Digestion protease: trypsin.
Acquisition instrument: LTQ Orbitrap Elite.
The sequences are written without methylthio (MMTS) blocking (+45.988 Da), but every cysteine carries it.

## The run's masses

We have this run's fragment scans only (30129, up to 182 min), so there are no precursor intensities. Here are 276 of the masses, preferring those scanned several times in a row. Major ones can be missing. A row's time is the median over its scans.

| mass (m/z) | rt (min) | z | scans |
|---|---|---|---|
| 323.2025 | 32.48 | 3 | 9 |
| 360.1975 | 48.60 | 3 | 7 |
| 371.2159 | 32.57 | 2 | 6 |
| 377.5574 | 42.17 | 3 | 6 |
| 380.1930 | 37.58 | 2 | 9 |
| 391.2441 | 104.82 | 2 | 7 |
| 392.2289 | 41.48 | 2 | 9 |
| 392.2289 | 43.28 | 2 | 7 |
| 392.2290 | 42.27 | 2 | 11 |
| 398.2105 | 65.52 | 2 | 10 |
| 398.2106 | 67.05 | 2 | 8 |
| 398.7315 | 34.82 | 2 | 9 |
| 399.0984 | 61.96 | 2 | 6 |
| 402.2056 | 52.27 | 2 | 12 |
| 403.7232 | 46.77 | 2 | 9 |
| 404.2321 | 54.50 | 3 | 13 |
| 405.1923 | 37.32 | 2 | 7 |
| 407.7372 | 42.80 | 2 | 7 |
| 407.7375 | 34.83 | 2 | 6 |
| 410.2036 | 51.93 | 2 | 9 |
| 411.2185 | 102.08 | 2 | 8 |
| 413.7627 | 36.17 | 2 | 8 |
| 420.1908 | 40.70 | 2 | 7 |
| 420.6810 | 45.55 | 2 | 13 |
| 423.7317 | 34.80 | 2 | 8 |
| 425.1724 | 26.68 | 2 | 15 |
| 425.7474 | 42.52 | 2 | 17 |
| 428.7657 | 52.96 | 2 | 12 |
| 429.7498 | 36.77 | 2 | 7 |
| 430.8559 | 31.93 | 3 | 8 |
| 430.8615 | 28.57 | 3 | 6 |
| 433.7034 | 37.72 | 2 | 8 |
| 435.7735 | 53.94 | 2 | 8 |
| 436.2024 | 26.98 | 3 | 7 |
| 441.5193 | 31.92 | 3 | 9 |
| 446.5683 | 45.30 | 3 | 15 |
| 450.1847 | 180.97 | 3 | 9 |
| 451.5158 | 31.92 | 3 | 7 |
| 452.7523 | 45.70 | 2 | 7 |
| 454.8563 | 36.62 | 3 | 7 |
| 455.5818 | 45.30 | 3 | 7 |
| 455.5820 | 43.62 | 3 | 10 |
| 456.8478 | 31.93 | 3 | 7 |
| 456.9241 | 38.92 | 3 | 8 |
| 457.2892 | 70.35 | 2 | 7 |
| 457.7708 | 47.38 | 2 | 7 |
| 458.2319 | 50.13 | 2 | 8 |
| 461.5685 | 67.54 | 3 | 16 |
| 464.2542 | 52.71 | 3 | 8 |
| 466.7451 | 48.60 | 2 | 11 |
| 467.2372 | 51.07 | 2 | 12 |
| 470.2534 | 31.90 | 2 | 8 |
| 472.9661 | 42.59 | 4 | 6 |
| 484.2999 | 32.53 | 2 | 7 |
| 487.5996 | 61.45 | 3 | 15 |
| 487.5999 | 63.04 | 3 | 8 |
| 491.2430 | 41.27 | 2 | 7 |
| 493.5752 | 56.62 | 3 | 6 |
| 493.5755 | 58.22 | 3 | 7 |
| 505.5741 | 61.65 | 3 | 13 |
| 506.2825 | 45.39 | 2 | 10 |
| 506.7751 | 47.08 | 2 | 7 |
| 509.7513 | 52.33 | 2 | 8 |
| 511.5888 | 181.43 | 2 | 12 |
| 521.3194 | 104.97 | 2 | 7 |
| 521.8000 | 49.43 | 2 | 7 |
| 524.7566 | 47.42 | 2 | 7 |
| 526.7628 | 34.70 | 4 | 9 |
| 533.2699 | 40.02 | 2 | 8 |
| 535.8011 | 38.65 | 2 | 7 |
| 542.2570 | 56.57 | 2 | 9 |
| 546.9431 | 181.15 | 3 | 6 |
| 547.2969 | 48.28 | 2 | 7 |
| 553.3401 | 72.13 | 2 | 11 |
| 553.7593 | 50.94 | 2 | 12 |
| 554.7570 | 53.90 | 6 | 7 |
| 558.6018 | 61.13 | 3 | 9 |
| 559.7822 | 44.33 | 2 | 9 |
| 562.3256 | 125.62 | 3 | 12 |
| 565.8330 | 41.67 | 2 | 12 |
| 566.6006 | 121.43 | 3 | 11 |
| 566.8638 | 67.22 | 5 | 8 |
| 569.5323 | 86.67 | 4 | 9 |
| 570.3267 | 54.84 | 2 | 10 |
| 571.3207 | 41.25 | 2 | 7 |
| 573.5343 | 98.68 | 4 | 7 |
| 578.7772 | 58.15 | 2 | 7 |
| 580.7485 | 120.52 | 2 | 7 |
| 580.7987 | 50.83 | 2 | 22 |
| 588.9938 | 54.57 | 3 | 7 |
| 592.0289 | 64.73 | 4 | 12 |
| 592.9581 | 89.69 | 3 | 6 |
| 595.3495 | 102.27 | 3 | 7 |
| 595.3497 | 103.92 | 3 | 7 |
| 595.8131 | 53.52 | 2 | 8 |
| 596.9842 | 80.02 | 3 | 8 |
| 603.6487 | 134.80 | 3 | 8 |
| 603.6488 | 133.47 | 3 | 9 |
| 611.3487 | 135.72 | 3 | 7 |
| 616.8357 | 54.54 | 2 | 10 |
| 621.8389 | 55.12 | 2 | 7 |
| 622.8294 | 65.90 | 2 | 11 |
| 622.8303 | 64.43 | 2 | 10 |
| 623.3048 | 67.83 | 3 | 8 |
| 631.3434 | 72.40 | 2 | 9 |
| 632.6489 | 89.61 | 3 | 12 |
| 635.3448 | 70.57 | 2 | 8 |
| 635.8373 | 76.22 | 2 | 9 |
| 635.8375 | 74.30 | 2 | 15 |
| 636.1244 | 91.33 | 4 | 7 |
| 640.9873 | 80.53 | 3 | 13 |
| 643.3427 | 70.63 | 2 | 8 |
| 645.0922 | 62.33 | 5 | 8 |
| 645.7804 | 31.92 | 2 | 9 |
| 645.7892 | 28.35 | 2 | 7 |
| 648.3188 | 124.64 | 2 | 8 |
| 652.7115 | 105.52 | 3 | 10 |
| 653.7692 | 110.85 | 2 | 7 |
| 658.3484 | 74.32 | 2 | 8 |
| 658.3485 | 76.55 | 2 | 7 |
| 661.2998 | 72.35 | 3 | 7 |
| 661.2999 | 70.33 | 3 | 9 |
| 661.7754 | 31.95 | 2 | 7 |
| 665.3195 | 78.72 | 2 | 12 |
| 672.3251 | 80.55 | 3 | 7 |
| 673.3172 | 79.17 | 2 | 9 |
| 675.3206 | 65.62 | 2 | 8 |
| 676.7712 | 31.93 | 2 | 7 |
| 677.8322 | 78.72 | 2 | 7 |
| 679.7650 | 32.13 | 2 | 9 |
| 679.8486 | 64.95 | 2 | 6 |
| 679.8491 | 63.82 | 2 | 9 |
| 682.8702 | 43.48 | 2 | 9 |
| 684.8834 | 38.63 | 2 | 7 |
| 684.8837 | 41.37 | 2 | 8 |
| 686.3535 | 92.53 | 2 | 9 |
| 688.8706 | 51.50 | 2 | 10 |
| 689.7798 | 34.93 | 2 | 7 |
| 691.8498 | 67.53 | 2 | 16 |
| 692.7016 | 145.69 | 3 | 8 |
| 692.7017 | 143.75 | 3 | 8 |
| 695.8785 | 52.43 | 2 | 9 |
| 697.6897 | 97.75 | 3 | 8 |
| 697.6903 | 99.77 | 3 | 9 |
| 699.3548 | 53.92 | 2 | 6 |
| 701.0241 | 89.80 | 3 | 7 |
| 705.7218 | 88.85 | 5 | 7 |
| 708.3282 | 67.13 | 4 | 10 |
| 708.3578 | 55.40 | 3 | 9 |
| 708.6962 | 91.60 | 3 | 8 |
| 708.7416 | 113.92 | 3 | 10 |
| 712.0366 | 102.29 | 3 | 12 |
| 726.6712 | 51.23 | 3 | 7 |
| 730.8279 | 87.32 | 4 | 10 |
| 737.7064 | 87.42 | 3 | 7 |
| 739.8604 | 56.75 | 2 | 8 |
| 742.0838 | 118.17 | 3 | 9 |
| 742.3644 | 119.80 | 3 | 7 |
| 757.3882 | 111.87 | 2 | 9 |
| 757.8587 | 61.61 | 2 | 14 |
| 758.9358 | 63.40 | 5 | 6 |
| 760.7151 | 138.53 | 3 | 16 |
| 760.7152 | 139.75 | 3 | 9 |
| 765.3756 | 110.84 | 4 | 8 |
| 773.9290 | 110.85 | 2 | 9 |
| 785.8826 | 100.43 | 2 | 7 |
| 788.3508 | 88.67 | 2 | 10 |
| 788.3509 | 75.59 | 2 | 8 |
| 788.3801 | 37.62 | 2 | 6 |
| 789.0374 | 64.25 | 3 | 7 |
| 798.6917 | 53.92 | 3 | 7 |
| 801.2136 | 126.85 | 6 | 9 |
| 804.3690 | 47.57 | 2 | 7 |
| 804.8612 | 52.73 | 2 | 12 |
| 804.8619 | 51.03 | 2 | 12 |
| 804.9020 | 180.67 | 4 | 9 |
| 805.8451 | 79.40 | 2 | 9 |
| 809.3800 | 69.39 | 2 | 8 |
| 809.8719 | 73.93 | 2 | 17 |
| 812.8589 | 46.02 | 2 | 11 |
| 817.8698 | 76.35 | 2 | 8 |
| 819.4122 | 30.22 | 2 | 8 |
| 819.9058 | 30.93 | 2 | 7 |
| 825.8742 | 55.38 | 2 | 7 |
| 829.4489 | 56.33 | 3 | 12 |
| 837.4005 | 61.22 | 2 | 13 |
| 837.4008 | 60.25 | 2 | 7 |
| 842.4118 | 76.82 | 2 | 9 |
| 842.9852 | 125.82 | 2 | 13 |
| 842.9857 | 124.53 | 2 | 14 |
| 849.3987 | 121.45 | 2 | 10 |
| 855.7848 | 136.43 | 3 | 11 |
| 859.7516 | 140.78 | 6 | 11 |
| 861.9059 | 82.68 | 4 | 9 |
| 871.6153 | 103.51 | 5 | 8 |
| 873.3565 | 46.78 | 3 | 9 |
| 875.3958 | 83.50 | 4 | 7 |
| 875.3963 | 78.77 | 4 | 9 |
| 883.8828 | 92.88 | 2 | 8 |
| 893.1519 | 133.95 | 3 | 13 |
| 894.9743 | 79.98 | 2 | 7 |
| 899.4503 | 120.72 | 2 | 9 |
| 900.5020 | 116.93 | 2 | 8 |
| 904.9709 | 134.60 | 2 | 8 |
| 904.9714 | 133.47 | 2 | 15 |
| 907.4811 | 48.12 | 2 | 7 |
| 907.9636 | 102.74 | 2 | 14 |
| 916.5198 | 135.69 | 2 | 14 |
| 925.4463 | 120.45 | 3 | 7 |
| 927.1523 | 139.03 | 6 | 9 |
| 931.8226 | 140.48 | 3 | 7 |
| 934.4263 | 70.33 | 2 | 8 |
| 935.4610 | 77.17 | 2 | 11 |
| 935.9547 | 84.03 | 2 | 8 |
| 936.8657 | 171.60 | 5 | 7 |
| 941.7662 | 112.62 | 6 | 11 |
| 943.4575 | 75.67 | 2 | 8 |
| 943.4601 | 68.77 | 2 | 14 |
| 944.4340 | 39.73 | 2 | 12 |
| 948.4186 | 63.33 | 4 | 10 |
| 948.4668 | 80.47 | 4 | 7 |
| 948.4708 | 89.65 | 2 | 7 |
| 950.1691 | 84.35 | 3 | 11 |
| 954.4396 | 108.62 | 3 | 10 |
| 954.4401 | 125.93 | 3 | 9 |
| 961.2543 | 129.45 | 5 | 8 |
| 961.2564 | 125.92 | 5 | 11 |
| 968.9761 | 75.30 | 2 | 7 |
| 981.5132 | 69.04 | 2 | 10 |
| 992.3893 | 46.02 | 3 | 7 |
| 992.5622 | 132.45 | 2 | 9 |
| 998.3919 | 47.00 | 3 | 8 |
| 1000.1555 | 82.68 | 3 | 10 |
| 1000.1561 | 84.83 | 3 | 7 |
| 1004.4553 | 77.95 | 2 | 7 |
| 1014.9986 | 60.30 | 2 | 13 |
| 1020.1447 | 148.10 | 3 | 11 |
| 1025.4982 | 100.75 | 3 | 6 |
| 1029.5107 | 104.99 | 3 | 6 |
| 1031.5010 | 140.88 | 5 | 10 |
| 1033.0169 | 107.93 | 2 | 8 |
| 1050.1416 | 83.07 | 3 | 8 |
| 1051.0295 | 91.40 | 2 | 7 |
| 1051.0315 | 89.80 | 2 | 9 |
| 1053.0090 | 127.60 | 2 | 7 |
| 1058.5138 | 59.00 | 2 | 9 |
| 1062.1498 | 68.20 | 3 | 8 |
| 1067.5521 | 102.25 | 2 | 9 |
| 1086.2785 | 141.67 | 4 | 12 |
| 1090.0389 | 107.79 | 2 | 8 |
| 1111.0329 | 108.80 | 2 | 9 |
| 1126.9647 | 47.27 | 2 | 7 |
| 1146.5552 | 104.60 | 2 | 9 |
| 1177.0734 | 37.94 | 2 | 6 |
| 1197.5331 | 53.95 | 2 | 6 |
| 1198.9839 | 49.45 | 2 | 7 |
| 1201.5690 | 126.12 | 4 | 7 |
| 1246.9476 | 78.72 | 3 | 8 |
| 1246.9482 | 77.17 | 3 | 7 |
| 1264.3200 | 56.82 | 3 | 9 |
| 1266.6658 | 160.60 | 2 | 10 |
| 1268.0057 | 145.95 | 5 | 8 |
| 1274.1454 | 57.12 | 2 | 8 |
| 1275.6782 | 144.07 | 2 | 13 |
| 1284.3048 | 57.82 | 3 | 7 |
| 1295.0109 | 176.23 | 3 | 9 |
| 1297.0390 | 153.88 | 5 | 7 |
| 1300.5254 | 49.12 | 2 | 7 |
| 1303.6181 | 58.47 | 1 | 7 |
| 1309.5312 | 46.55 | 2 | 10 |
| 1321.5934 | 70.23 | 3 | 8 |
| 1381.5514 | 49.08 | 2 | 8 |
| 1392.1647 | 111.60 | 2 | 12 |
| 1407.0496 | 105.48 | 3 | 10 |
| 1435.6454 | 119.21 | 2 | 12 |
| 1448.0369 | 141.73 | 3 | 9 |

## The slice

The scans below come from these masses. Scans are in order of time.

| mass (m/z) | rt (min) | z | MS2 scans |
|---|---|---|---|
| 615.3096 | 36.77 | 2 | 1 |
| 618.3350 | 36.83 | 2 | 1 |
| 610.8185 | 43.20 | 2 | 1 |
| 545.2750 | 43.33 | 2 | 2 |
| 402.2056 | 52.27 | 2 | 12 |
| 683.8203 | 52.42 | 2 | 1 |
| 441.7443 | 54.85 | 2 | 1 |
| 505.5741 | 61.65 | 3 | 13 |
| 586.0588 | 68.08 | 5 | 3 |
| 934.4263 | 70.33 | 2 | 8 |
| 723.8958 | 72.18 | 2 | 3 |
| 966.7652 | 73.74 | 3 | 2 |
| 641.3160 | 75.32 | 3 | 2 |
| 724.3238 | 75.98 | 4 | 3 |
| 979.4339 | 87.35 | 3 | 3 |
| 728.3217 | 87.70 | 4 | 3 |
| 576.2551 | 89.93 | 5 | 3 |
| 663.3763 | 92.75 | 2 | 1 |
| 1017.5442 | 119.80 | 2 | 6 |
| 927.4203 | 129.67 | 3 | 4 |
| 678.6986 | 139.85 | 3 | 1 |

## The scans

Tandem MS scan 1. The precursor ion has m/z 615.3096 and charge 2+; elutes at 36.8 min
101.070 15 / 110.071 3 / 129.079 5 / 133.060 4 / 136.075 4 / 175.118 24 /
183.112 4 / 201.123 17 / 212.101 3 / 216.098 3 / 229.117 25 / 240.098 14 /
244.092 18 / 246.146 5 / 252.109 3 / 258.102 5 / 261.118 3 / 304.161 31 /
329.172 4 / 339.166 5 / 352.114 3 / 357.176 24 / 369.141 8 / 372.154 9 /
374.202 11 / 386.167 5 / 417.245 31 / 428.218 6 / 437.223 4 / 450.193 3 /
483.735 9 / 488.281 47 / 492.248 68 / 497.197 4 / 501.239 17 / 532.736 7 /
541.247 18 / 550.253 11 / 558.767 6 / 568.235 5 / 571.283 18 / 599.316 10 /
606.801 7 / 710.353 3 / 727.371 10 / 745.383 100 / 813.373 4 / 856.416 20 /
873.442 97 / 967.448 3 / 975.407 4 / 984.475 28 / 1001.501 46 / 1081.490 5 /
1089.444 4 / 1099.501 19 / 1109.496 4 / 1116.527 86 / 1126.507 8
Match: IDQQEQALER
Assignment confidence: 99%
What each peak is: 101.07 immonium Q, 175.12 y1, 201.12 a2, 216.10 int. DQ-CO, 229.12 b2, 244.09 int. DQ, 304.16 y2, 339.17 b3-H2O, 357.18 b3, 386.17 int. QQE, 417.25 y3, 428.22 y7-H2O++, 437.22 y7++, 488.28 y4, 492.25 y8-H2O++, 550.25 y9-NH3++, 558.77 y9++, 599.32 y5-NH3, 606.80 precursor-NH3++, 727.37 y6-H2O, 745.38 y6, 813.37 b7, 856.42 y7-NH3, 873.44 y7, 984.48 y8-NH3, 1001.50 y8, 1099.50 y9-NH3, 1116.53 y9

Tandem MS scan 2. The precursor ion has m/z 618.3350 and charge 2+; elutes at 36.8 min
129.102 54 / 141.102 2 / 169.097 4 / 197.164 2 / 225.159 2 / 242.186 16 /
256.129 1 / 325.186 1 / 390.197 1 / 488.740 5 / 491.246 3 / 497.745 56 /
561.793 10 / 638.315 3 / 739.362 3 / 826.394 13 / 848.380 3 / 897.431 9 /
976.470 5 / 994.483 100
Match: LKPASTFTNEK
Assignment confidence: 99%
What each peak is: 129.10 y1-H2O, 141.10 int. PA-CO, 169.10 int. PA, 225.16 b2-NH3, 242.19 b2, 256.13 int. PAS, 390.20 y3, 488.74 y9-H2O++, 491.25 y4, 497.75 y9++, 561.79 y10++, 638.32 y5, 739.36 y6, 826.39 y7, 897.43 y8, 976.47 y9-H2O, 994.48 y9

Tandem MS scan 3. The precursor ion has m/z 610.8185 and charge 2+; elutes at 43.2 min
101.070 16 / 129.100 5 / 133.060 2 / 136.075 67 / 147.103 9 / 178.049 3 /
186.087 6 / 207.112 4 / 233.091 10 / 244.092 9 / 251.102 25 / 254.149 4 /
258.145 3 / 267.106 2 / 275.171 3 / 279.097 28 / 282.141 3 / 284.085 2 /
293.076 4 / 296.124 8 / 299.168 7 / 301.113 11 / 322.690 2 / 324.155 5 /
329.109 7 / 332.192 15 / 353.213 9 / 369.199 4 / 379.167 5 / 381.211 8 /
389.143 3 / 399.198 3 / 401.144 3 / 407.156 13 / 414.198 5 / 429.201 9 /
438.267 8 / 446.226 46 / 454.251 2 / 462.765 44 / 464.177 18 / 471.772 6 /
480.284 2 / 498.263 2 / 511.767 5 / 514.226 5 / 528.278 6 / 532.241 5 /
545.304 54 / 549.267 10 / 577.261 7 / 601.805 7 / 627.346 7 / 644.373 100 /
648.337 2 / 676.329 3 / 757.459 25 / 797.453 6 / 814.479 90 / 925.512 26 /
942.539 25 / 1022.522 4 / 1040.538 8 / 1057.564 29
Match: YDQGIVVNGQK
Assignment confidence: 99%
What each peak is: 101.07 immonium Q, 136.08 immonium Y, 186.09 int. QG, 244.09 int. DQ, 251.10 a2, 258.15 y2-NH3, 275.17 y2, 279.10 b2, 301.11 int. DQG, 322.69 y6++, 332.19 y3, 389.14 b3-H2O, 399.20 int. VNGQ, 407.16 b3, 414.20 int. DQGI, 464.18 b4, 471.77 y9++, 528.28 y5-NH3, 545.30 y5, 549.27 a5, 577.26 b5, 627.35 y6-NH3, 644.37 y6, 648.34 a6, 676.33 b6, 757.46 y7, 797.45 y8-NH3, 814.48 y8, 925.51 y9-NH3, 942.54 y9, 1040.54 y10-NH3, 1057.56 y10

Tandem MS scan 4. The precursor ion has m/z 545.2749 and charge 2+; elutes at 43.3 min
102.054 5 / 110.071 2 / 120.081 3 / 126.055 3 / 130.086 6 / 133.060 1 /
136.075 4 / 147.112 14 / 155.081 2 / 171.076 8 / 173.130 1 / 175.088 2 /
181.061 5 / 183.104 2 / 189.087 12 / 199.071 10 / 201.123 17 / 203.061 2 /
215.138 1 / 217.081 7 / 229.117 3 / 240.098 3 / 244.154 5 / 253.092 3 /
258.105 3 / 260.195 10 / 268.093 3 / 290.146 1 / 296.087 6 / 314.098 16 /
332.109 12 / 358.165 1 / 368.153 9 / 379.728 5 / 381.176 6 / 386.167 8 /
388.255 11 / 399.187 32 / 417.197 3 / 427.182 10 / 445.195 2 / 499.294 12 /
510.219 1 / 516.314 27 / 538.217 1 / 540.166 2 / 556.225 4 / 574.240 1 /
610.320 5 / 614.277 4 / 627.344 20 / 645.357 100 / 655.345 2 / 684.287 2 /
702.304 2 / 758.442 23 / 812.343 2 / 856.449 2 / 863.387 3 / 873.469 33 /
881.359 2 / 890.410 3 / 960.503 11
Match: ESDIEQQIK
Assignment confidence: 99%
What each peak is: 102.05 a1, 130.09 y1-NH3, 147.11 y1, 189.09 a2, 199.07 b2-H2O, 201.12 int. DI-CO, 217.08 b2, 229.12 int. DI, 260.20 y2, 314.10 b3-H2O, 332.11 b3, 379.73 y6++, 386.17 int. EQQ, 388.26 y3, 417.20 a4, 427.18 b4-H2O, 445.20 b4, 499.29 y4-NH3, 516.31 y4, 556.23 b5-H2O, 574.24 b5, 627.34 y5-H2O, 645.36 y5, 684.29 b6-H2O, 702.30 b6, 758.44 y6, 812.34 b7-H2O, 856.45 y7-NH3, 873.47 y7, 960.50 y8

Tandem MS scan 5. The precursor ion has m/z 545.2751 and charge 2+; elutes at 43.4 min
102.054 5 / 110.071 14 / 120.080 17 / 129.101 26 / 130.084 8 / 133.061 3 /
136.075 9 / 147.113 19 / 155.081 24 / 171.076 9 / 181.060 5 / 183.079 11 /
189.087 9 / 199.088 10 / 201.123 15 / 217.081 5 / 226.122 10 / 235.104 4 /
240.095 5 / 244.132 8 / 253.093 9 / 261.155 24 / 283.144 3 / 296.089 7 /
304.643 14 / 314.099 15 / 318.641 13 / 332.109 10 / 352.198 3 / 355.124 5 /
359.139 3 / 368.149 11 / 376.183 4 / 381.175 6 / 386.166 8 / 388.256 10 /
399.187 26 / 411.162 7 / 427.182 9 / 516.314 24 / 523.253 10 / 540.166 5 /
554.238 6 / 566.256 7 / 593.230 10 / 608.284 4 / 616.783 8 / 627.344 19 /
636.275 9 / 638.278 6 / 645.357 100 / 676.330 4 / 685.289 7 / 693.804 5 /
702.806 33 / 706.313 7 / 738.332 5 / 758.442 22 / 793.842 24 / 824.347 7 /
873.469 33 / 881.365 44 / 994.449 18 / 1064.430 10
The same precursor as scan 4 and at about the same time. The peaks in common include scan 4's b2, b3, y1, y3, y4, y5, y6 and y7.
Match: ESDIEQQIK
Assignment confidence: 99%
What each peak is: 102.05 a1, 129.10 y1-H2O, 130.08 y1-NH3, 147.11 y1, 189.09 a2, 217.08 b2, 314.10 b3-H2O, 332.11 b3, 386.17 int. EQQ, 388.26 y3, 427.18 b4-H2O, 516.31 y4, 627.34 y5-H2O, 645.36 y5, 758.44 y6, 873.47 y7

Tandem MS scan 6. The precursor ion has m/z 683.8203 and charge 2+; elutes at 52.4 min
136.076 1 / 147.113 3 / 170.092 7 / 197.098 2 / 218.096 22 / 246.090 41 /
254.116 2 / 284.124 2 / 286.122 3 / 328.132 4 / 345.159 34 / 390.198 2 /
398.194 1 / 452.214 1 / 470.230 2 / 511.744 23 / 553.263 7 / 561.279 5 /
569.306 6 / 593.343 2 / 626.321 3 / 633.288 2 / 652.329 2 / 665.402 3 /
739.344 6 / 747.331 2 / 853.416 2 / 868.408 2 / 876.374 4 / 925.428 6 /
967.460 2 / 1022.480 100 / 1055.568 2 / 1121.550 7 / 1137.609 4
Match: NMVPGESVYNEK
Assignment confidence: 99%
What each peak is: 136.08 immonium Y, 147.11 y1, 218.10 a2, 246.09 b2, 284.12 int. PGE, 328.13 b3-NH3, 345.16 b3, 390.20 y3, 511.74 y9++, 553.26 y4, 561.28 y10++, 633.29 int. PGESVY, 652.33 y5, 868.41 y7, 925.43 y8, 1022.48 y9, 1121.55 y10

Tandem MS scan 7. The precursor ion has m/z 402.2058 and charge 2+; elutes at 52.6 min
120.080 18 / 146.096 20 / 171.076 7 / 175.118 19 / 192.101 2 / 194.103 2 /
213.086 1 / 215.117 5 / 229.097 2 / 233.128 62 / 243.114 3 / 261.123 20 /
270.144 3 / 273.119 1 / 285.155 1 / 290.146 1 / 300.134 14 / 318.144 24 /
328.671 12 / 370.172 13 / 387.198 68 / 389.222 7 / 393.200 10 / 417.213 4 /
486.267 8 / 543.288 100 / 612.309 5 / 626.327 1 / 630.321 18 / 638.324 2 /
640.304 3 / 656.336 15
Match: YPGVPDR
Assignment confidence: 99%
What each peak is: 175.12 y1, 213.09 int. PD, 233.13 a2, 243.11 b2-H2O, 261.12 b2, 273.12 y2-NH3, 290.15 y2, 300.13 b3-H2O, 318.14 b3, 370.17 y3-NH3, 387.20 y3, 393.20 precursor-H2O++, 417.21 b4, 486.27 y4, 543.29 y5

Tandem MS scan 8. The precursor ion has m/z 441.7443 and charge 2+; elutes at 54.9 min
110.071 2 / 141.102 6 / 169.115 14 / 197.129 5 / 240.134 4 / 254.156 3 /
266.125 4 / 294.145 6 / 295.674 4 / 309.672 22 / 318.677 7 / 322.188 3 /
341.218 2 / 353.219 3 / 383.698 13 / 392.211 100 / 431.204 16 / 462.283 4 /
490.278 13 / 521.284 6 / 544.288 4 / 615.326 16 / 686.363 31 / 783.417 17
Match: VPAAIHQF
Assignment confidence: 99%
What each peak is: 110.07 immonium H, 197.13 b2, 240.13 int. PAA, 266.13 int. HQ, 294.15 y2, 322.19 int. AIH, 353.22 int. PAAI, 383.70 y7-NH3++, 392.21 y7++, 431.20 y3, 490.28 int. PAAIH, 544.29 y4, 615.33 y5, 686.36 y6, 783.42 y7

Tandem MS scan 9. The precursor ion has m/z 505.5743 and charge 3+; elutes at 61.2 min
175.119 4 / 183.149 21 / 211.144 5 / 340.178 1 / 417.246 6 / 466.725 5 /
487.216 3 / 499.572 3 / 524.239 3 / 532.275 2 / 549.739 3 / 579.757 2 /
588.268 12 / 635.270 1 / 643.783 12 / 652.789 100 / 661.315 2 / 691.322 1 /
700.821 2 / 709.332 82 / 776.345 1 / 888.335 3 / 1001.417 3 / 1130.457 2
Match: PIEQDRDEDLER
Assignment confidence: 99%
What each peak is: 175.12 y1, 183.15 a2, 211.14 b2, 417.25 y3, 466.73 y7++, 499.57 precursor-H2O+++, 524.24 y8++, 532.28 y4, 549.74 b9++, 579.76 y9-NH3++, 588.27 y9++, 643.78 y10-H2O++, 652.79 y10++, 661.32 y5, 700.82 y11-NH3++, 709.33 y11++, 776.35 y6

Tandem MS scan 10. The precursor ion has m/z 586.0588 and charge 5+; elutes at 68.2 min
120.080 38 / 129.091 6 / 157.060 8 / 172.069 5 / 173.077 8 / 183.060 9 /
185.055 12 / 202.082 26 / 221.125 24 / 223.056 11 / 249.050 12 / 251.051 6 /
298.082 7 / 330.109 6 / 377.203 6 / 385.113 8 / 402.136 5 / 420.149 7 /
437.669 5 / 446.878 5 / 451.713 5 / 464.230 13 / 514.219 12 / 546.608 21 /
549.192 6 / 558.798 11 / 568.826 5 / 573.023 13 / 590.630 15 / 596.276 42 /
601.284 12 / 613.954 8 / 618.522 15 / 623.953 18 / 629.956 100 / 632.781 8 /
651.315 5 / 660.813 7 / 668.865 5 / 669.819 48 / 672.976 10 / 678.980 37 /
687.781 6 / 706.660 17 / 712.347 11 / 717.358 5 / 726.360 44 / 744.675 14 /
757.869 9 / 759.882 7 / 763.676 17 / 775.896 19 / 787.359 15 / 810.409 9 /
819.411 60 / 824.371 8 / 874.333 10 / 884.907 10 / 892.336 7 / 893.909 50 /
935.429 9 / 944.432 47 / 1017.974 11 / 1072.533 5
Match: SNW[+31.9898]EAGNTFTCSVLHEGLHNHHTEK
Assignment confidence: 90%
What each peak is: 120.08 immonium F, 185.06 b2-NH3, 202.08 b2, 223.06 int. TC-CO, 251.05 int. TC, 377.20 y3, 402.14 b3-H2O, 420.15 b3, 446.88 y11+++, 451.71 y7++, 546.61 y14+++, 549.19 b4, 596.28 y15+++, 601.28 y10++, 629.96 y16+++, 651.32 y5, 660.81 y11-H2O++, 669.82 y11++, 678.98 y17+++, 717.36 y12-H2O++, 726.36 y12++, 775.90 y13++, 810.41 y14-H2O++, 819.41 y14++, 874.33 b8-H2O, 884.91 y15-H2O++, 892.34 b8, 893.91 y15++, 935.43 y16-H2O++, 944.43 y16++, 1017.97 y17++, 1072.53 y9

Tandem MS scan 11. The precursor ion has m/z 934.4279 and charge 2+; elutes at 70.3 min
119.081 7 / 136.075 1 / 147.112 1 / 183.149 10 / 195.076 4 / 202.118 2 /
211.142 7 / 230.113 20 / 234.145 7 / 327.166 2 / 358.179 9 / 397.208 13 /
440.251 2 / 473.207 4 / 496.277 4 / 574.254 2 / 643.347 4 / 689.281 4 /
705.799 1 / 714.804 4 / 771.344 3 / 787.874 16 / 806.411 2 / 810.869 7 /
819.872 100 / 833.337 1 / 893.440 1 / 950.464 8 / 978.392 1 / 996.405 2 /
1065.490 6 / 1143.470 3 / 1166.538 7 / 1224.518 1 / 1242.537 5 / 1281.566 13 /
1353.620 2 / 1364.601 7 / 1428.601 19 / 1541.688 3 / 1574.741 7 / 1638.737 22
Match: TQPIM[+15.9949]DTDGSYFVYSK
Assignment confidence: 99%
What each peak is: 136.08 immonium Y, 147.11 y1, 202.12 a2, 230.11 b2, 234.15 y2, 327.17 b3, 358.18 int. PIM[+15.9949], 397.21 y3, 440.25 b4, 473.21 int. PIM[+15.9949]D, 496.28 y4, 574.25 int. PIM[+15.9949]DT, 643.35 y5, 689.28 int. PIM[+15.9949]DTD, 705.80 y12-H2O++, 714.80 y12++, 771.34 y13++, 787.87 y14-CH4SO++, 806.41 y6, 810.87 y14-H2O++, 819.87 y14++, 893.44 y7, 950.46 y8, 1065.49 y9, 1166.54 y10, 1281.57 y11, 1364.60 y12-CH4SO, 1428.60 y12, 1541.69 y13, 1574.74 y14-CH4SO, 1638.74 y14

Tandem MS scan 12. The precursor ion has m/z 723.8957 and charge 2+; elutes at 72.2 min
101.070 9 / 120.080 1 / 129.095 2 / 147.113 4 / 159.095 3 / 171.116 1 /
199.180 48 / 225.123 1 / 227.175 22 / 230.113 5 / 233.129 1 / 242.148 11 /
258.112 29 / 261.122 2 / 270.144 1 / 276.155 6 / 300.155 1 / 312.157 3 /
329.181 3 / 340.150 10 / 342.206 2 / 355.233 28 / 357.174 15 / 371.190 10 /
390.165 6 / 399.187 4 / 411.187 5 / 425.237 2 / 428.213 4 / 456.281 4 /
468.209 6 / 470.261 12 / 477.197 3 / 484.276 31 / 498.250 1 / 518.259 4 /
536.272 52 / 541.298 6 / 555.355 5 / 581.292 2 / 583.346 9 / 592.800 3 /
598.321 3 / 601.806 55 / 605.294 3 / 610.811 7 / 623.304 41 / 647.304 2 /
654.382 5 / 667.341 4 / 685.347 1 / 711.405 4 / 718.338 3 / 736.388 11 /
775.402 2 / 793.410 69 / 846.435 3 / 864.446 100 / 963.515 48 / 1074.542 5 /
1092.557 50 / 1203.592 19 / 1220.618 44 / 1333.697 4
Match: IIQEVAGLSPYEK
Assignment confidence: 99%
What each peak is: 101.07 immonium Q, 147.11 y1, 199.18 a2, 227.18 b2, 233.13 int. PY-CO, 242.15 int. IQ, 261.12 int. PY, 276.16 y2, 300.16 int. EVA, 329.18 int. AGLS, 355.23 b3, 357.17 int. QEV, 371.19 int. IQE, 390.17 int. PYE, 428.21 int. QEVA, 456.28 a4, 470.26 int. IQEV, 477.20 int. SPYE, 484.28 b4, 518.26 y4-H2O, 536.27 y4, 583.35 b5, 601.81 y11-H2O++, 605.29 y5-H2O, 610.81 y11++, 623.30 y5, 654.38 b6, 711.41 b7, 736.39 y6, 775.40 y7-H2O, 793.41 y7, 846.44 y8-H2O, 864.45 y8, 963.52 y9, 1074.54 y10-H2O, 1092.56 y10, 1203.59 y11-NH3, 1220.62 y11, 1333.70 y12

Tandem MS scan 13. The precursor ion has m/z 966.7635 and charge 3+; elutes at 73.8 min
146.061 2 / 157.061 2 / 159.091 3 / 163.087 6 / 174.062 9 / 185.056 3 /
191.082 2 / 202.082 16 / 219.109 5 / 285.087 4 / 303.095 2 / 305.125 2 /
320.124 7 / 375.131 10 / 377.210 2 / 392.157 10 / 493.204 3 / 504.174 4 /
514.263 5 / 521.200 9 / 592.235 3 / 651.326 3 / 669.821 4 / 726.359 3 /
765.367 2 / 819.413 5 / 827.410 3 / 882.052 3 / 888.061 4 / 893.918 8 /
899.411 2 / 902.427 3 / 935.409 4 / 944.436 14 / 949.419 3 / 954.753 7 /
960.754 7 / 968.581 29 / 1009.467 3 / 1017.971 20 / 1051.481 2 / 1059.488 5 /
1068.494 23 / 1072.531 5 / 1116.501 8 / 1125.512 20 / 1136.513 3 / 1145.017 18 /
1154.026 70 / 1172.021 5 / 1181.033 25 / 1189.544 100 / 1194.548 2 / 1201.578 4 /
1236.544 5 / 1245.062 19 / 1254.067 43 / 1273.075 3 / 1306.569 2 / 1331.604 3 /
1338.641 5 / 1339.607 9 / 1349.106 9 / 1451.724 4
Relative to scan 10, the neutral mass is about 27.99 Da lighter. The peaks in common include scan 10's y5, y9, y11++, y12++, y14++, y15++, y16++ and y17++. Shifted by that mass: scan 10's b3 to 392.16, b4 to 521.20.
Match: SNW[+3.9949]EAGNTFTCSVLHEGLHNHHTEK
Assignment confidence: 90%
What each peak is: 159.09 immonium W, 185.06 b2-NH3, 202.08 b2, 305.13 int. NW[+3.9949], 320.12 int. W[+3.9949]E, 375.13 b3-NH3, 392.16 b3, 493.20 a4, 504.17 b4-NH3, 514.26 y4, 521.20 b4, 592.24 b5, 651.33 y5, 669.82 y11++, 726.36 y12++, 765.37 y6, 819.41 y14++, 893.92 y15++, 902.43 y7, 944.44 y16++, 960.75 precursor-H2O+++, 1009.47 y17-NH3++, 1017.97 y17++, 1059.49 y18-H2O++, 1068.49 y18++, 1072.53 y9, 1116.50 y19-H2O++, 1125.51 y19++, 1145.02 y20-H2O++, 1154.03 y20++, 1181.03 y21-NH3++, 1189.54 y21++, 1201.58 y10, 1245.06 y22-H2O++, 1254.07 y22++, 1338.64 y11, 1349.11 y23++, 1451.72 y12

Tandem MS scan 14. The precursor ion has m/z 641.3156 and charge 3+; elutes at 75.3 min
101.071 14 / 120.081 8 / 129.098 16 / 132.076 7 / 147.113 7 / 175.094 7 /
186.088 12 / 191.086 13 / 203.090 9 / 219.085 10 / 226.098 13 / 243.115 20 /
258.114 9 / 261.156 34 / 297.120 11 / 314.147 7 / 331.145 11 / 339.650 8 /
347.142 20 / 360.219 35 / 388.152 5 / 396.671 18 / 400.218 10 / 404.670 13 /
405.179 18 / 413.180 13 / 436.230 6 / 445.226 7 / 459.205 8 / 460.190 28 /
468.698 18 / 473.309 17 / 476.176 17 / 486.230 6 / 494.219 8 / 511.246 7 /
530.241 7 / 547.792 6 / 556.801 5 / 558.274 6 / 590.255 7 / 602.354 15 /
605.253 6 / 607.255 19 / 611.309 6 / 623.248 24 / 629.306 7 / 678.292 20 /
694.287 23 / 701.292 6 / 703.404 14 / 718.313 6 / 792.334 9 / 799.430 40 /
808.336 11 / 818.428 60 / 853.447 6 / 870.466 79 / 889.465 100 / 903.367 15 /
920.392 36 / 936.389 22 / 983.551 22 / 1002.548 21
Match: MAQEFANQLAS[+27.9949]TEIVNK
Assignment confidence: 90%
What each peak is: 101.07 immonium Q, 120.08 immonium F, 147.11 y1, 186.09 int. AN, 261.16 y2, 314.15 int. ANQ, 331.15 b3, 405.18 int. QEF, 436.23 y8-H2O++, 460.19 b4, 473.31 y4, 556.80 y10-H2O++, 602.35 y5, 607.26 b5, 678.29 b6, 703.40 y6, 792.33 b7, 818.43 y7, 889.47 y8, 903.37 b8-NH3, 920.39 b8, 1002.55 y9

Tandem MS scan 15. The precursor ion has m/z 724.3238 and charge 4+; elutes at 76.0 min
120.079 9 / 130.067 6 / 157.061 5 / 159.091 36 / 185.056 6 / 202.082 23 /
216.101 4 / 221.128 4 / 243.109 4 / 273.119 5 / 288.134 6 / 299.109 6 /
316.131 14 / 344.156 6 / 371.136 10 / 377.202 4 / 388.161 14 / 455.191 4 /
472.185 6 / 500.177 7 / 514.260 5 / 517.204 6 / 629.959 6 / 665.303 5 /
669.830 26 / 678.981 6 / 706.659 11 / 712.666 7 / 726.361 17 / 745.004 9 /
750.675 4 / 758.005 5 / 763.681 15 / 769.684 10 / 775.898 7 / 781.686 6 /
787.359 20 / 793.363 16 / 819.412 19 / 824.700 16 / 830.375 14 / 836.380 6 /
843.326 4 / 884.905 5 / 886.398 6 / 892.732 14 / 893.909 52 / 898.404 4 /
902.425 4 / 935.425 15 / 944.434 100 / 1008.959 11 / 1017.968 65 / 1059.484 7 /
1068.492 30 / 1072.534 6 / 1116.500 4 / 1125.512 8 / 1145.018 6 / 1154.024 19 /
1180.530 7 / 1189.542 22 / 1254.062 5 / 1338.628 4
Against scan 13, this peptide measures about 4.00 Da lighter. Recurring here: scan 13's y15++, y16++, y17++, y18++, y19++, y20++, y21++ and y22++. Shifted by that mass: that scan's b3 to 388.16, b4 to 517.20.
Match: SNWEAGNTFTCSVLHEGLHNHHTEK
Assignment confidence: 99%
What each peak is: 120.08 immonium F, 130.07 y2-NH3++, 159.09 immonium W, 185.06 b2-NH3, 202.08 b2, 243.11 int. AGN, 273.12 int. GNT, 288.13 int. WE-CO, 316.13 int. WE, 344.16 int. AGNT, 371.14 b3-NH3, 377.20 y3, 388.16 b3, 500.18 b4-NH3, 514.26 y4, 517.20 b4, 629.96 y16+++, 678.98 y17+++, 712.67 y18+++, 726.36 y12++, 750.68 y19+++, 769.68 y20+++, 775.90 y13++, 793.36 y21+++, 819.41 y14++, 836.38 y22+++, 843.33 b8-NH3, 884.91 y15-H2O++, 893.91 y15++, 898.40 y23+++, 902.43 y7, 935.43 y16-H2O++, 944.43 y16++, 1008.96 y17-H2O++, 1017.97 y17++, 1059.48 y18-H2O++, 1068.49 y18++, 1072.53 y9, 1116.50 y19-H2O++, 1125.51 y19++, 1145.02 y20-H2O++, 1154.02 y20++, 1180.53 y21-H2O++, 1189.54 y21++, 1254.06 y22++, 1338.63 y11

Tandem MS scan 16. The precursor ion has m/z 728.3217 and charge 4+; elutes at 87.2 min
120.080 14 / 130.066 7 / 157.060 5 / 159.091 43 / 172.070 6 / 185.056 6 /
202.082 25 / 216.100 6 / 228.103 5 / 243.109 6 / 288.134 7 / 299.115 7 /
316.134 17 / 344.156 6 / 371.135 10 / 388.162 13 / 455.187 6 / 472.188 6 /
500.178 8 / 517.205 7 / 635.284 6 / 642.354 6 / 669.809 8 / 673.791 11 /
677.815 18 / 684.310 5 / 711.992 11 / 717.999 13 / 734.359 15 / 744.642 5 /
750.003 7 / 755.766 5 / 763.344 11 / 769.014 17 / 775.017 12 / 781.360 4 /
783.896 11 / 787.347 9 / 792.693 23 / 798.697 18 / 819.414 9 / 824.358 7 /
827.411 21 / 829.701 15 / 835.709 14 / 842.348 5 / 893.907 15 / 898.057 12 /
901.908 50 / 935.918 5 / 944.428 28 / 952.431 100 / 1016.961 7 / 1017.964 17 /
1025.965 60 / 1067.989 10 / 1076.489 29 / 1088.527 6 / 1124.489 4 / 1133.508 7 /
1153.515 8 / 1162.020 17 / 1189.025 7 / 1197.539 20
Match: SNWEAGNTFTCSVLHEGLHNH[+15.9949]HTEK
Assignment confidence: 20%
Also possible: SNWEAGNTFTCSVLHEGLHNHH[+15.9949]TEK (20%)
The fragments leave the site open.
What each peak is (top candidate): 120.08 immonium F, 130.07 y2-NH3++, 159.09 immonium W, 185.06 b2-NH3, 202.08 b2, 216.10 int. NT, 243.11 int. AGN, 344.16 int. AGNT, 371.14 b3-NH3, 388.16 b3, 500.18 b4-NH3, 517.21 b4, 635.28 y16+++, 677.82 y11++, 684.31 y17+++, 718.00 y18+++, 734.36 y12++, 763.34 y6-H2O, 775.02 y20+++, 781.36 y6, 783.90 y13++, 798.70 y21+++, 827.41 y14++, 842.35 b8-H2O, 901.91 y15++, 952.43 y16++, 1016.96 y17-H2O++, 1025.97 y17++, 1076.49 y18++, 1088.53 y9, 1133.51 y19++, 1153.52 y20-NH3++, 1162.02 y20++, 1189.03 y21-NH3++, 1197.54 y21++

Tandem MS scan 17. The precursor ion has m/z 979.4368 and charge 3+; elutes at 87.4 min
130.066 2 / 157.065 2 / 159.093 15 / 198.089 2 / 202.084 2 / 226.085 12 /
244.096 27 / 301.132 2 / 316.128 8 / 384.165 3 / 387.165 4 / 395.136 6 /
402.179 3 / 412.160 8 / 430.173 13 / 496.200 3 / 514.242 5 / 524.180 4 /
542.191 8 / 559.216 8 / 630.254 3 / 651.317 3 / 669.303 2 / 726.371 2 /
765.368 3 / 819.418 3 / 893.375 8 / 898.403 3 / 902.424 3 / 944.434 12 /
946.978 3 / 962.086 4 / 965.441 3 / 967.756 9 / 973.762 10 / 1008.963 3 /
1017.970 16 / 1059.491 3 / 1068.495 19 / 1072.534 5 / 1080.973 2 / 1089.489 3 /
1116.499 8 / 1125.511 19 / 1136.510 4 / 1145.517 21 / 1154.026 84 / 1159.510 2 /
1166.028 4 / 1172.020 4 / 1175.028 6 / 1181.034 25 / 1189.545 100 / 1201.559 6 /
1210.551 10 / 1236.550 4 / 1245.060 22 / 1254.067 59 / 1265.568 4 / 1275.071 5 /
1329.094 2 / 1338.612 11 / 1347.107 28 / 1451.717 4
Relative to scan 15, the neutral mass is about 42.02 Da heavier. The peaks in common include scan 15's y16++, y17++, y18++, y19++, y20++, y21++, y22++ and y23+++. Moved by the same mass: that scan's b3 to 430.17, b4 to 559.22.
Match: [+42.0106]-SNWEAGNTFTCSVLHEGLHNHHTEK
Assignment confidence: 80%
What each peak is: 159.09 immonium W, 226.09 b2-H2O, 244.10 b2, 301.13 int. NW, 316.13 int. WE, 387.17 int. WEA, 402.18 a3, 412.16 b3-H2O, 430.17 b3, 542.19 b4-NH3, 559.22 b4, 630.25 b5, 651.32 y5, 765.37 y6, 819.42 y14++, 898.40 y23+++, 902.42 y7, 944.43 y16++, 973.76 precursor-NH3+++, 1008.96 y17-H2O++, 1017.97 y17++, 1059.49 y18-H2O++, 1068.50 y18++, 1072.53 y9, 1125.51 y19++, 1145.52 y20-NH3++, 1154.03 y20++, 1181.03 y21-NH3++, 1189.55 y21++, 1245.06 y22-H2O++, 1254.07 y22++, 1347.11 y23++, 1451.72 y12

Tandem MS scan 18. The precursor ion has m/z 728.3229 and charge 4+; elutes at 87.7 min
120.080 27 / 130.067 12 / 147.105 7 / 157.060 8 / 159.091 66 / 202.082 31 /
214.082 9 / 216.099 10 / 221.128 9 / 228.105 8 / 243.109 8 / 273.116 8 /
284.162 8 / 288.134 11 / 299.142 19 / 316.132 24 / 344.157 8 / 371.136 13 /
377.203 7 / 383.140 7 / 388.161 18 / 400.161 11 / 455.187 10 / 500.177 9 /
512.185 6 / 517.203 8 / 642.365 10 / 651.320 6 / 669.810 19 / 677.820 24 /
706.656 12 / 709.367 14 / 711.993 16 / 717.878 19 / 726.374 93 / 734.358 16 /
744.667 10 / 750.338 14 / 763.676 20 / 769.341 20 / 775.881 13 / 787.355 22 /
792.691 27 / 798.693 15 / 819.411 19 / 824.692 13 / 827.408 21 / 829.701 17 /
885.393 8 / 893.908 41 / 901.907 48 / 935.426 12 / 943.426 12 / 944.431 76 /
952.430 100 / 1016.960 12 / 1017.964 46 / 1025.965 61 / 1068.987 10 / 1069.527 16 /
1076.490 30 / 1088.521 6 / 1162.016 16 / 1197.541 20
Match: SNWEAGNTFTCSVLHEGLH[+15.9949]NHHTEK
Assignment confidence: 45%
Also possible: SNWEAGNTFTCSVLH[+15.9949]EGLHNHHTEK (10%)
The fragments leave the site open.
What each peak is (top candidate): 120.08 immonium F, 130.07 y2-NH3++, 159.09 immonium W, 202.08 b2, 216.10 int. NT, 243.11 int. AGN, 288.13 int. WE-CO, 316.13 int. WE, 344.16 int. AGNT, 371.14 b3-NH3, 377.20 y3, 388.16 b3, 500.18 b4-NH3, 517.20 b4, 651.32 y5, 677.82 y11++, 734.36 y12++, 798.69 y21+++, 827.41 y14++, 901.91 y15++, 943.43 y16-H2O++, 952.43 y16++, 1016.96 y17-H2O++, 1025.97 y17++, 1076.49 y18++, 1088.52 y9, 1162.02 y20++, 1197.54 y21++

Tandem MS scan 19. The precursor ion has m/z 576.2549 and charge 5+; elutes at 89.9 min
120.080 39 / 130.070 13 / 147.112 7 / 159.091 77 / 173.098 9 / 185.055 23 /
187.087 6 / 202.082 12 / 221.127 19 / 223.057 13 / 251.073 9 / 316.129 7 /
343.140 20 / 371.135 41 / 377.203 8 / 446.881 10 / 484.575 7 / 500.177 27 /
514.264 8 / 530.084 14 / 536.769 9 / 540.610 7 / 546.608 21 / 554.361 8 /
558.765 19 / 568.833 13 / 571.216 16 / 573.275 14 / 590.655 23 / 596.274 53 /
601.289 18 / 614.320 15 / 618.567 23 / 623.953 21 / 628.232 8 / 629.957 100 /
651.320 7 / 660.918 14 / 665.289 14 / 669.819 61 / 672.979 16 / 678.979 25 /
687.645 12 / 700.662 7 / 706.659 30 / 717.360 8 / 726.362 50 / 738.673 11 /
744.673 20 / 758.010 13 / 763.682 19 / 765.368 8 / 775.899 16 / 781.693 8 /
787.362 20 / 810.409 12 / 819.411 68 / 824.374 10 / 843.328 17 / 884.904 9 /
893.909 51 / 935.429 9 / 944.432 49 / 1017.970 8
Relative to scan 15, the neutral mass is about 17.03 Da lighter. Recurring here: that scan's y12++, y13++, y14++, y15++, y16++, y16+++, y17++ and y17+++. Moved by the same mass: scan 15's b2 to 185.06, b3 to 371.14, b4 to 500.18.
Match: SN[-17.0265]WEAGNTFTCSVLHEGLHNHHTEK
Assignment confidence: 50%
What each peak is: 120.08 immonium F, 130.07 y2-NH3++, 147.11 y1, 159.09 immonium W, 185.06 b2, 316.13 int. WE, 343.14 a3, 371.14 b3, 377.20 y3, 446.88 y11+++, 484.58 y12+++, 500.18 b4, 514.26 y4, 536.77 y9++, 546.61 y14+++, 571.22 b5, 596.27 y15+++, 601.29 y10++, 628.23 b6, 629.96 y16+++, 651.32 y5, 669.82 y11++, 678.98 y17+++, 717.36 y12-H2O++, 726.36 y12++, 765.37 y6, 775.90 y13++, 810.41 y14-H2O++, 819.41 y14++, 843.33 b8, 884.90 y15-H2O++, 893.91 y15++, 935.43 y16-H2O++, 944.43 y16++, 1017.97 y17++

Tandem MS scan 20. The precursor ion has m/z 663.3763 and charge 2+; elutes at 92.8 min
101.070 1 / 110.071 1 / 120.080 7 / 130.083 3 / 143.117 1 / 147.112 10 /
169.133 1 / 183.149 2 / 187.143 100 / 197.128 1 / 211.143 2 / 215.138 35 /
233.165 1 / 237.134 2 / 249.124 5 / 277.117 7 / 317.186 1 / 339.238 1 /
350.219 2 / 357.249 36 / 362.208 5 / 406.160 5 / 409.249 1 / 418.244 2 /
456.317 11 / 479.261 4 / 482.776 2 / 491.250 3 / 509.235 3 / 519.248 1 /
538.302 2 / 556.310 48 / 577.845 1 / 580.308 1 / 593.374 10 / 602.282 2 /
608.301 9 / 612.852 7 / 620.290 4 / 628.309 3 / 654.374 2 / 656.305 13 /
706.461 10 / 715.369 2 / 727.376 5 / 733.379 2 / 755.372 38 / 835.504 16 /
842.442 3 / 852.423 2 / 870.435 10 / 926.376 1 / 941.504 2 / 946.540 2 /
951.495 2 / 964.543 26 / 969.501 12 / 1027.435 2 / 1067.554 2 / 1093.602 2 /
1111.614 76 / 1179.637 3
Match: TIFEELHVPIK
Assignment confidence: 99%
What each peak is: 110.07 immonium H, 120.08 immonium F, 147.11 y1, 183.15 int. PI-CO, 187.14 a2, 197.13 b2-H2O, 211.14 int. PI, 215.14 b2, 237.13 int. HV, 249.12 int. FE-CO, 277.12 int. FE, 339.24 y3-H2O, 350.22 int. LHV, 357.25 y3, 362.21 b3, 406.16 int. FEE, 409.25 y7-H2O++, 456.32 y4, 479.26 int. ELHV, 482.78 y8++, 491.25 b4, 509.24 int. EELH, 556.31 y9++, 593.37 y5, 602.28 b5-H2O, 612.85 y10++, 620.29 b5, 654.37 precursor-H2O++, 706.46 y6, 715.37 b6-H2O, 733.38 b6, 835.50 y7, 842.44 a7, 852.42 b7-H2O, 870.44 b7, 941.50 a8, 946.54 y8-H2O, 951.50 b8-H2O, 964.54 y8, 969.50 b8, 1093.60 y9-H2O, 1111.61 y9, 1179.64 b10

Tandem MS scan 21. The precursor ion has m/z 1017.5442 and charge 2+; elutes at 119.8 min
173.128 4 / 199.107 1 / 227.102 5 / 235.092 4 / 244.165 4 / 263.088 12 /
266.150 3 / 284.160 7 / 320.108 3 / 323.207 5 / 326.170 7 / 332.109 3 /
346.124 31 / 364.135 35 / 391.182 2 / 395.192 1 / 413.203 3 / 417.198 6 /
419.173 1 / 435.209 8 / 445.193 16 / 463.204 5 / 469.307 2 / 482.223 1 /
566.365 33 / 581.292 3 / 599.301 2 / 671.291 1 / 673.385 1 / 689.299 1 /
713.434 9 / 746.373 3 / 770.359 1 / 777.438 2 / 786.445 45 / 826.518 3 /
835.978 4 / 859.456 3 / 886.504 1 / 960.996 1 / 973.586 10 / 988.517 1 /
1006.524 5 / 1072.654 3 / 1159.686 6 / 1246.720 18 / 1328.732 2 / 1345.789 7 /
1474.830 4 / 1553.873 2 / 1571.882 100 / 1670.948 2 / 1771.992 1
Match: ICTVPEVSSVFIFPPKPK
Assignment confidence: 99%
What each peak is: 199.11 int. PE-CO, 227.10 int. PE, 235.09 a2, 244.17 y2, 263.09 b2, 323.21 int. PPK, 326.17 int. VPE, 346.12 b3-H2O, 364.14 b3, 413.20 int. PEVS, 435.21 a4, 445.19 b4-H2O, 463.20 b4, 566.37 y5, 599.30 int. PEVSSV, 671.29 b6-H2O, 689.30 b6, 713.43 y6, 770.36 b7-H2O, 777.44 y14-H2O++, 786.45 y14++, 826.52 y7, 835.98 y15++, 886.50 y16++, 961.00 y17++, 973.59 y8, 1072.65 y9, 1159.69 y10, 1246.72 y11, 1345.79 y12, 1474.83 y13, 1553.87 y14-H2O, 1571.88 y14, 1670.95 y15, 1771.99 y16

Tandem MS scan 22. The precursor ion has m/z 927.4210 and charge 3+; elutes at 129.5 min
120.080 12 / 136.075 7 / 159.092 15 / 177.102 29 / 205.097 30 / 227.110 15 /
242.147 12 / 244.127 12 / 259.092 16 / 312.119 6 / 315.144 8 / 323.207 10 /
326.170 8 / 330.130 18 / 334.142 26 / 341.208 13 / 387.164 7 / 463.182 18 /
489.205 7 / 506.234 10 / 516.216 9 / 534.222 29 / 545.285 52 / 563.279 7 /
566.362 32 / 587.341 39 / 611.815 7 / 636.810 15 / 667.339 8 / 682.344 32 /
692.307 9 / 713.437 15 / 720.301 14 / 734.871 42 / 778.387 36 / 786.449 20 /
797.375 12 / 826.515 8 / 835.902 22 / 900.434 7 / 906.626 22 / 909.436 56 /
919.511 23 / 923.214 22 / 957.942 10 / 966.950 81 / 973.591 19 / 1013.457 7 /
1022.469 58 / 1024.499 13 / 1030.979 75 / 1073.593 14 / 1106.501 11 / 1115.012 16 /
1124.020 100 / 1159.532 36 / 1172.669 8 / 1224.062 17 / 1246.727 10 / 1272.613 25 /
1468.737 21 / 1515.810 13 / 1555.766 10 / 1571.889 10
Match: GFEEAWQDFDSPVFTNLDHPSWR
Assignment confidence: 99%
What each peak is: 120.08 immonium F, 159.09 immonium W, 177.10 a2, 205.10 b2, 259.09 int. EE, 312.12 int. EEA-H2O, 315.14 int. WQ, 330.13 int. EEA, 334.14 b3, 387.16 int. EAW, 463.18 b4, 534.22 b5, 545.29 y4, 563.28 y9++, 636.81 y10++, 682.34 y5, 692.31 a6, 720.30 b6, 734.87 y12++, 778.39 y13++, 797.38 y6, 835.90 y14++, 900.43 y15-H2O++, 909.44 y15++, 957.94 y16-H2O++, 966.95 y16++, 1022.47 y17-NH3++, 1024.50 y8, 1030.98 y17++, 1115.01 y18-H2O++, 1124.02 y18++, 1159.53 y19++, 1224.06 y20++, 1272.61 y10, 1468.74 y12, 1555.77 y13

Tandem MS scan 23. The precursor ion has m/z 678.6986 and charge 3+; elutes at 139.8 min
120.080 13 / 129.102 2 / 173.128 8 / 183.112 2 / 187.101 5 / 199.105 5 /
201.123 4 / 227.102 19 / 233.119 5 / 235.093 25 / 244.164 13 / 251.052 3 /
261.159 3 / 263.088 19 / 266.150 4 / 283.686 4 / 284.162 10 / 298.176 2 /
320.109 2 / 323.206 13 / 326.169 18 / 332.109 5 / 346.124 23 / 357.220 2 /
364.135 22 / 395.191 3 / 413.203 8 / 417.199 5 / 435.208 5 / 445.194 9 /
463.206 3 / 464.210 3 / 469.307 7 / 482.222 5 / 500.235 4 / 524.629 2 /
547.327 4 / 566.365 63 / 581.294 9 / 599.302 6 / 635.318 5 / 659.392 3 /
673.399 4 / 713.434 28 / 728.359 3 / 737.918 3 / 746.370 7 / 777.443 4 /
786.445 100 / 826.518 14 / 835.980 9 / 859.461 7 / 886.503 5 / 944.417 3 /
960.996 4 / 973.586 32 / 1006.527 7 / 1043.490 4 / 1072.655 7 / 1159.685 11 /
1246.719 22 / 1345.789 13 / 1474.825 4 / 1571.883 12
Same neutral mass as scan 21, at another charge, but 20 min later. Shared peaks include scan 21's y11, y12, y13, y14, y14++, y15++, y16++ and y17++.
Match: ICTVPEVSSVFIFPPKPK
Assignment confidence: 99%
What each peak is: 120.08 immonium F, 129.10 y1-H2O, 173.13 int. TV-CO, 183.11 int. TV-H2O, 201.12 int. TV, 227.10 int. PE, 235.09 a2, 244.16 y2, 251.05 int. CT, 261.16 int. FI, 263.09 b2, 283.69 y5++, 298.18 int. TVP, 323.21 int. PPK, 326.17 int. VPE, 346.12 b3-H2O, 357.22 y6++, 364.14 b3, 413.20 int. PEVS, 435.21 a4, 445.19 b4-H2O, 463.21 b4, 500.24 int. PEVSS, 566.37 y5, 599.30 int. PEVSSV, 673.40 y12++, 713.43 y6, 737.92 y13++, 777.44 y14-H2O++, 786.45 y14++, 826.52 y7, 835.98 y15++, 886.50 y16++, 944.42 b9-H2O, 961.00 y17++, 973.59 y8, 1043.49 b10-H2O, 1072.66 y9, 1159.69 y10, 1246.72 y11, 1345.79 y12, 1474.83 y13, 1571.88 y14

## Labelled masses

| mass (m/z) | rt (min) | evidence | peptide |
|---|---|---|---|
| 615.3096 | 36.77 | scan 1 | IDQQEQALER |
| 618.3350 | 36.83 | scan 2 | LKPASTFTNEK |
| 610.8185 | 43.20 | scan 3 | YDQGIVVNGQK |
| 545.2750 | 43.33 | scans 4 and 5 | ESDIEQQIK |
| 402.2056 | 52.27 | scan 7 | YPGVPDR |
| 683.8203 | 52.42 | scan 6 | NMVPGESVYNEK |
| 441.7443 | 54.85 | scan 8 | VPAAIHQF |
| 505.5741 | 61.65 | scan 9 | PIEQDRDEDLER |
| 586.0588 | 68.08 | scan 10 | SNW[+31.9898]EAGNTFTCSVLHEGLHNHHTEK |
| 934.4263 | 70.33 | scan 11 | TQPIM[+15.9949]DTDGSYFVYSK |
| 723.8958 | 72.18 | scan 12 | IIQEVAGLSPYEK |
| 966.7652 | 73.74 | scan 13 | SNW[+3.9949]EAGNTFTCSVLHEGLHNHHTEK |
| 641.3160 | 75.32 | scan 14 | MAQEFANQLAS[+27.9949]TEIVNK |
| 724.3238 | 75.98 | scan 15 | SNWEAGNTFTCSVLHEGLHNHHTEK |
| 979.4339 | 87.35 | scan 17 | [+42.0106]-SNWEAGNTFTCSVLHEGLHNHHTEK (uncertain) |
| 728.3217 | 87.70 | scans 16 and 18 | SNWEAGNTFTCSVLHEGLH[+15.9949]NHHTEK (only a guess) |
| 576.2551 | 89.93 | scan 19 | SN[-17.0265]WEAGNTFTCSVLHEGLHNHHTEK (uncertain) |
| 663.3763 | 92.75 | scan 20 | TIFEELHVPIK |
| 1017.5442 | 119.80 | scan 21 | ICTVPEVSSVFIFPPKPK |
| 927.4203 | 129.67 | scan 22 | GFEEAWQDFDSPVFTNLDHPSWR |
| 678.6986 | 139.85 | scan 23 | ICTVPEVSSVFIFPPKPK |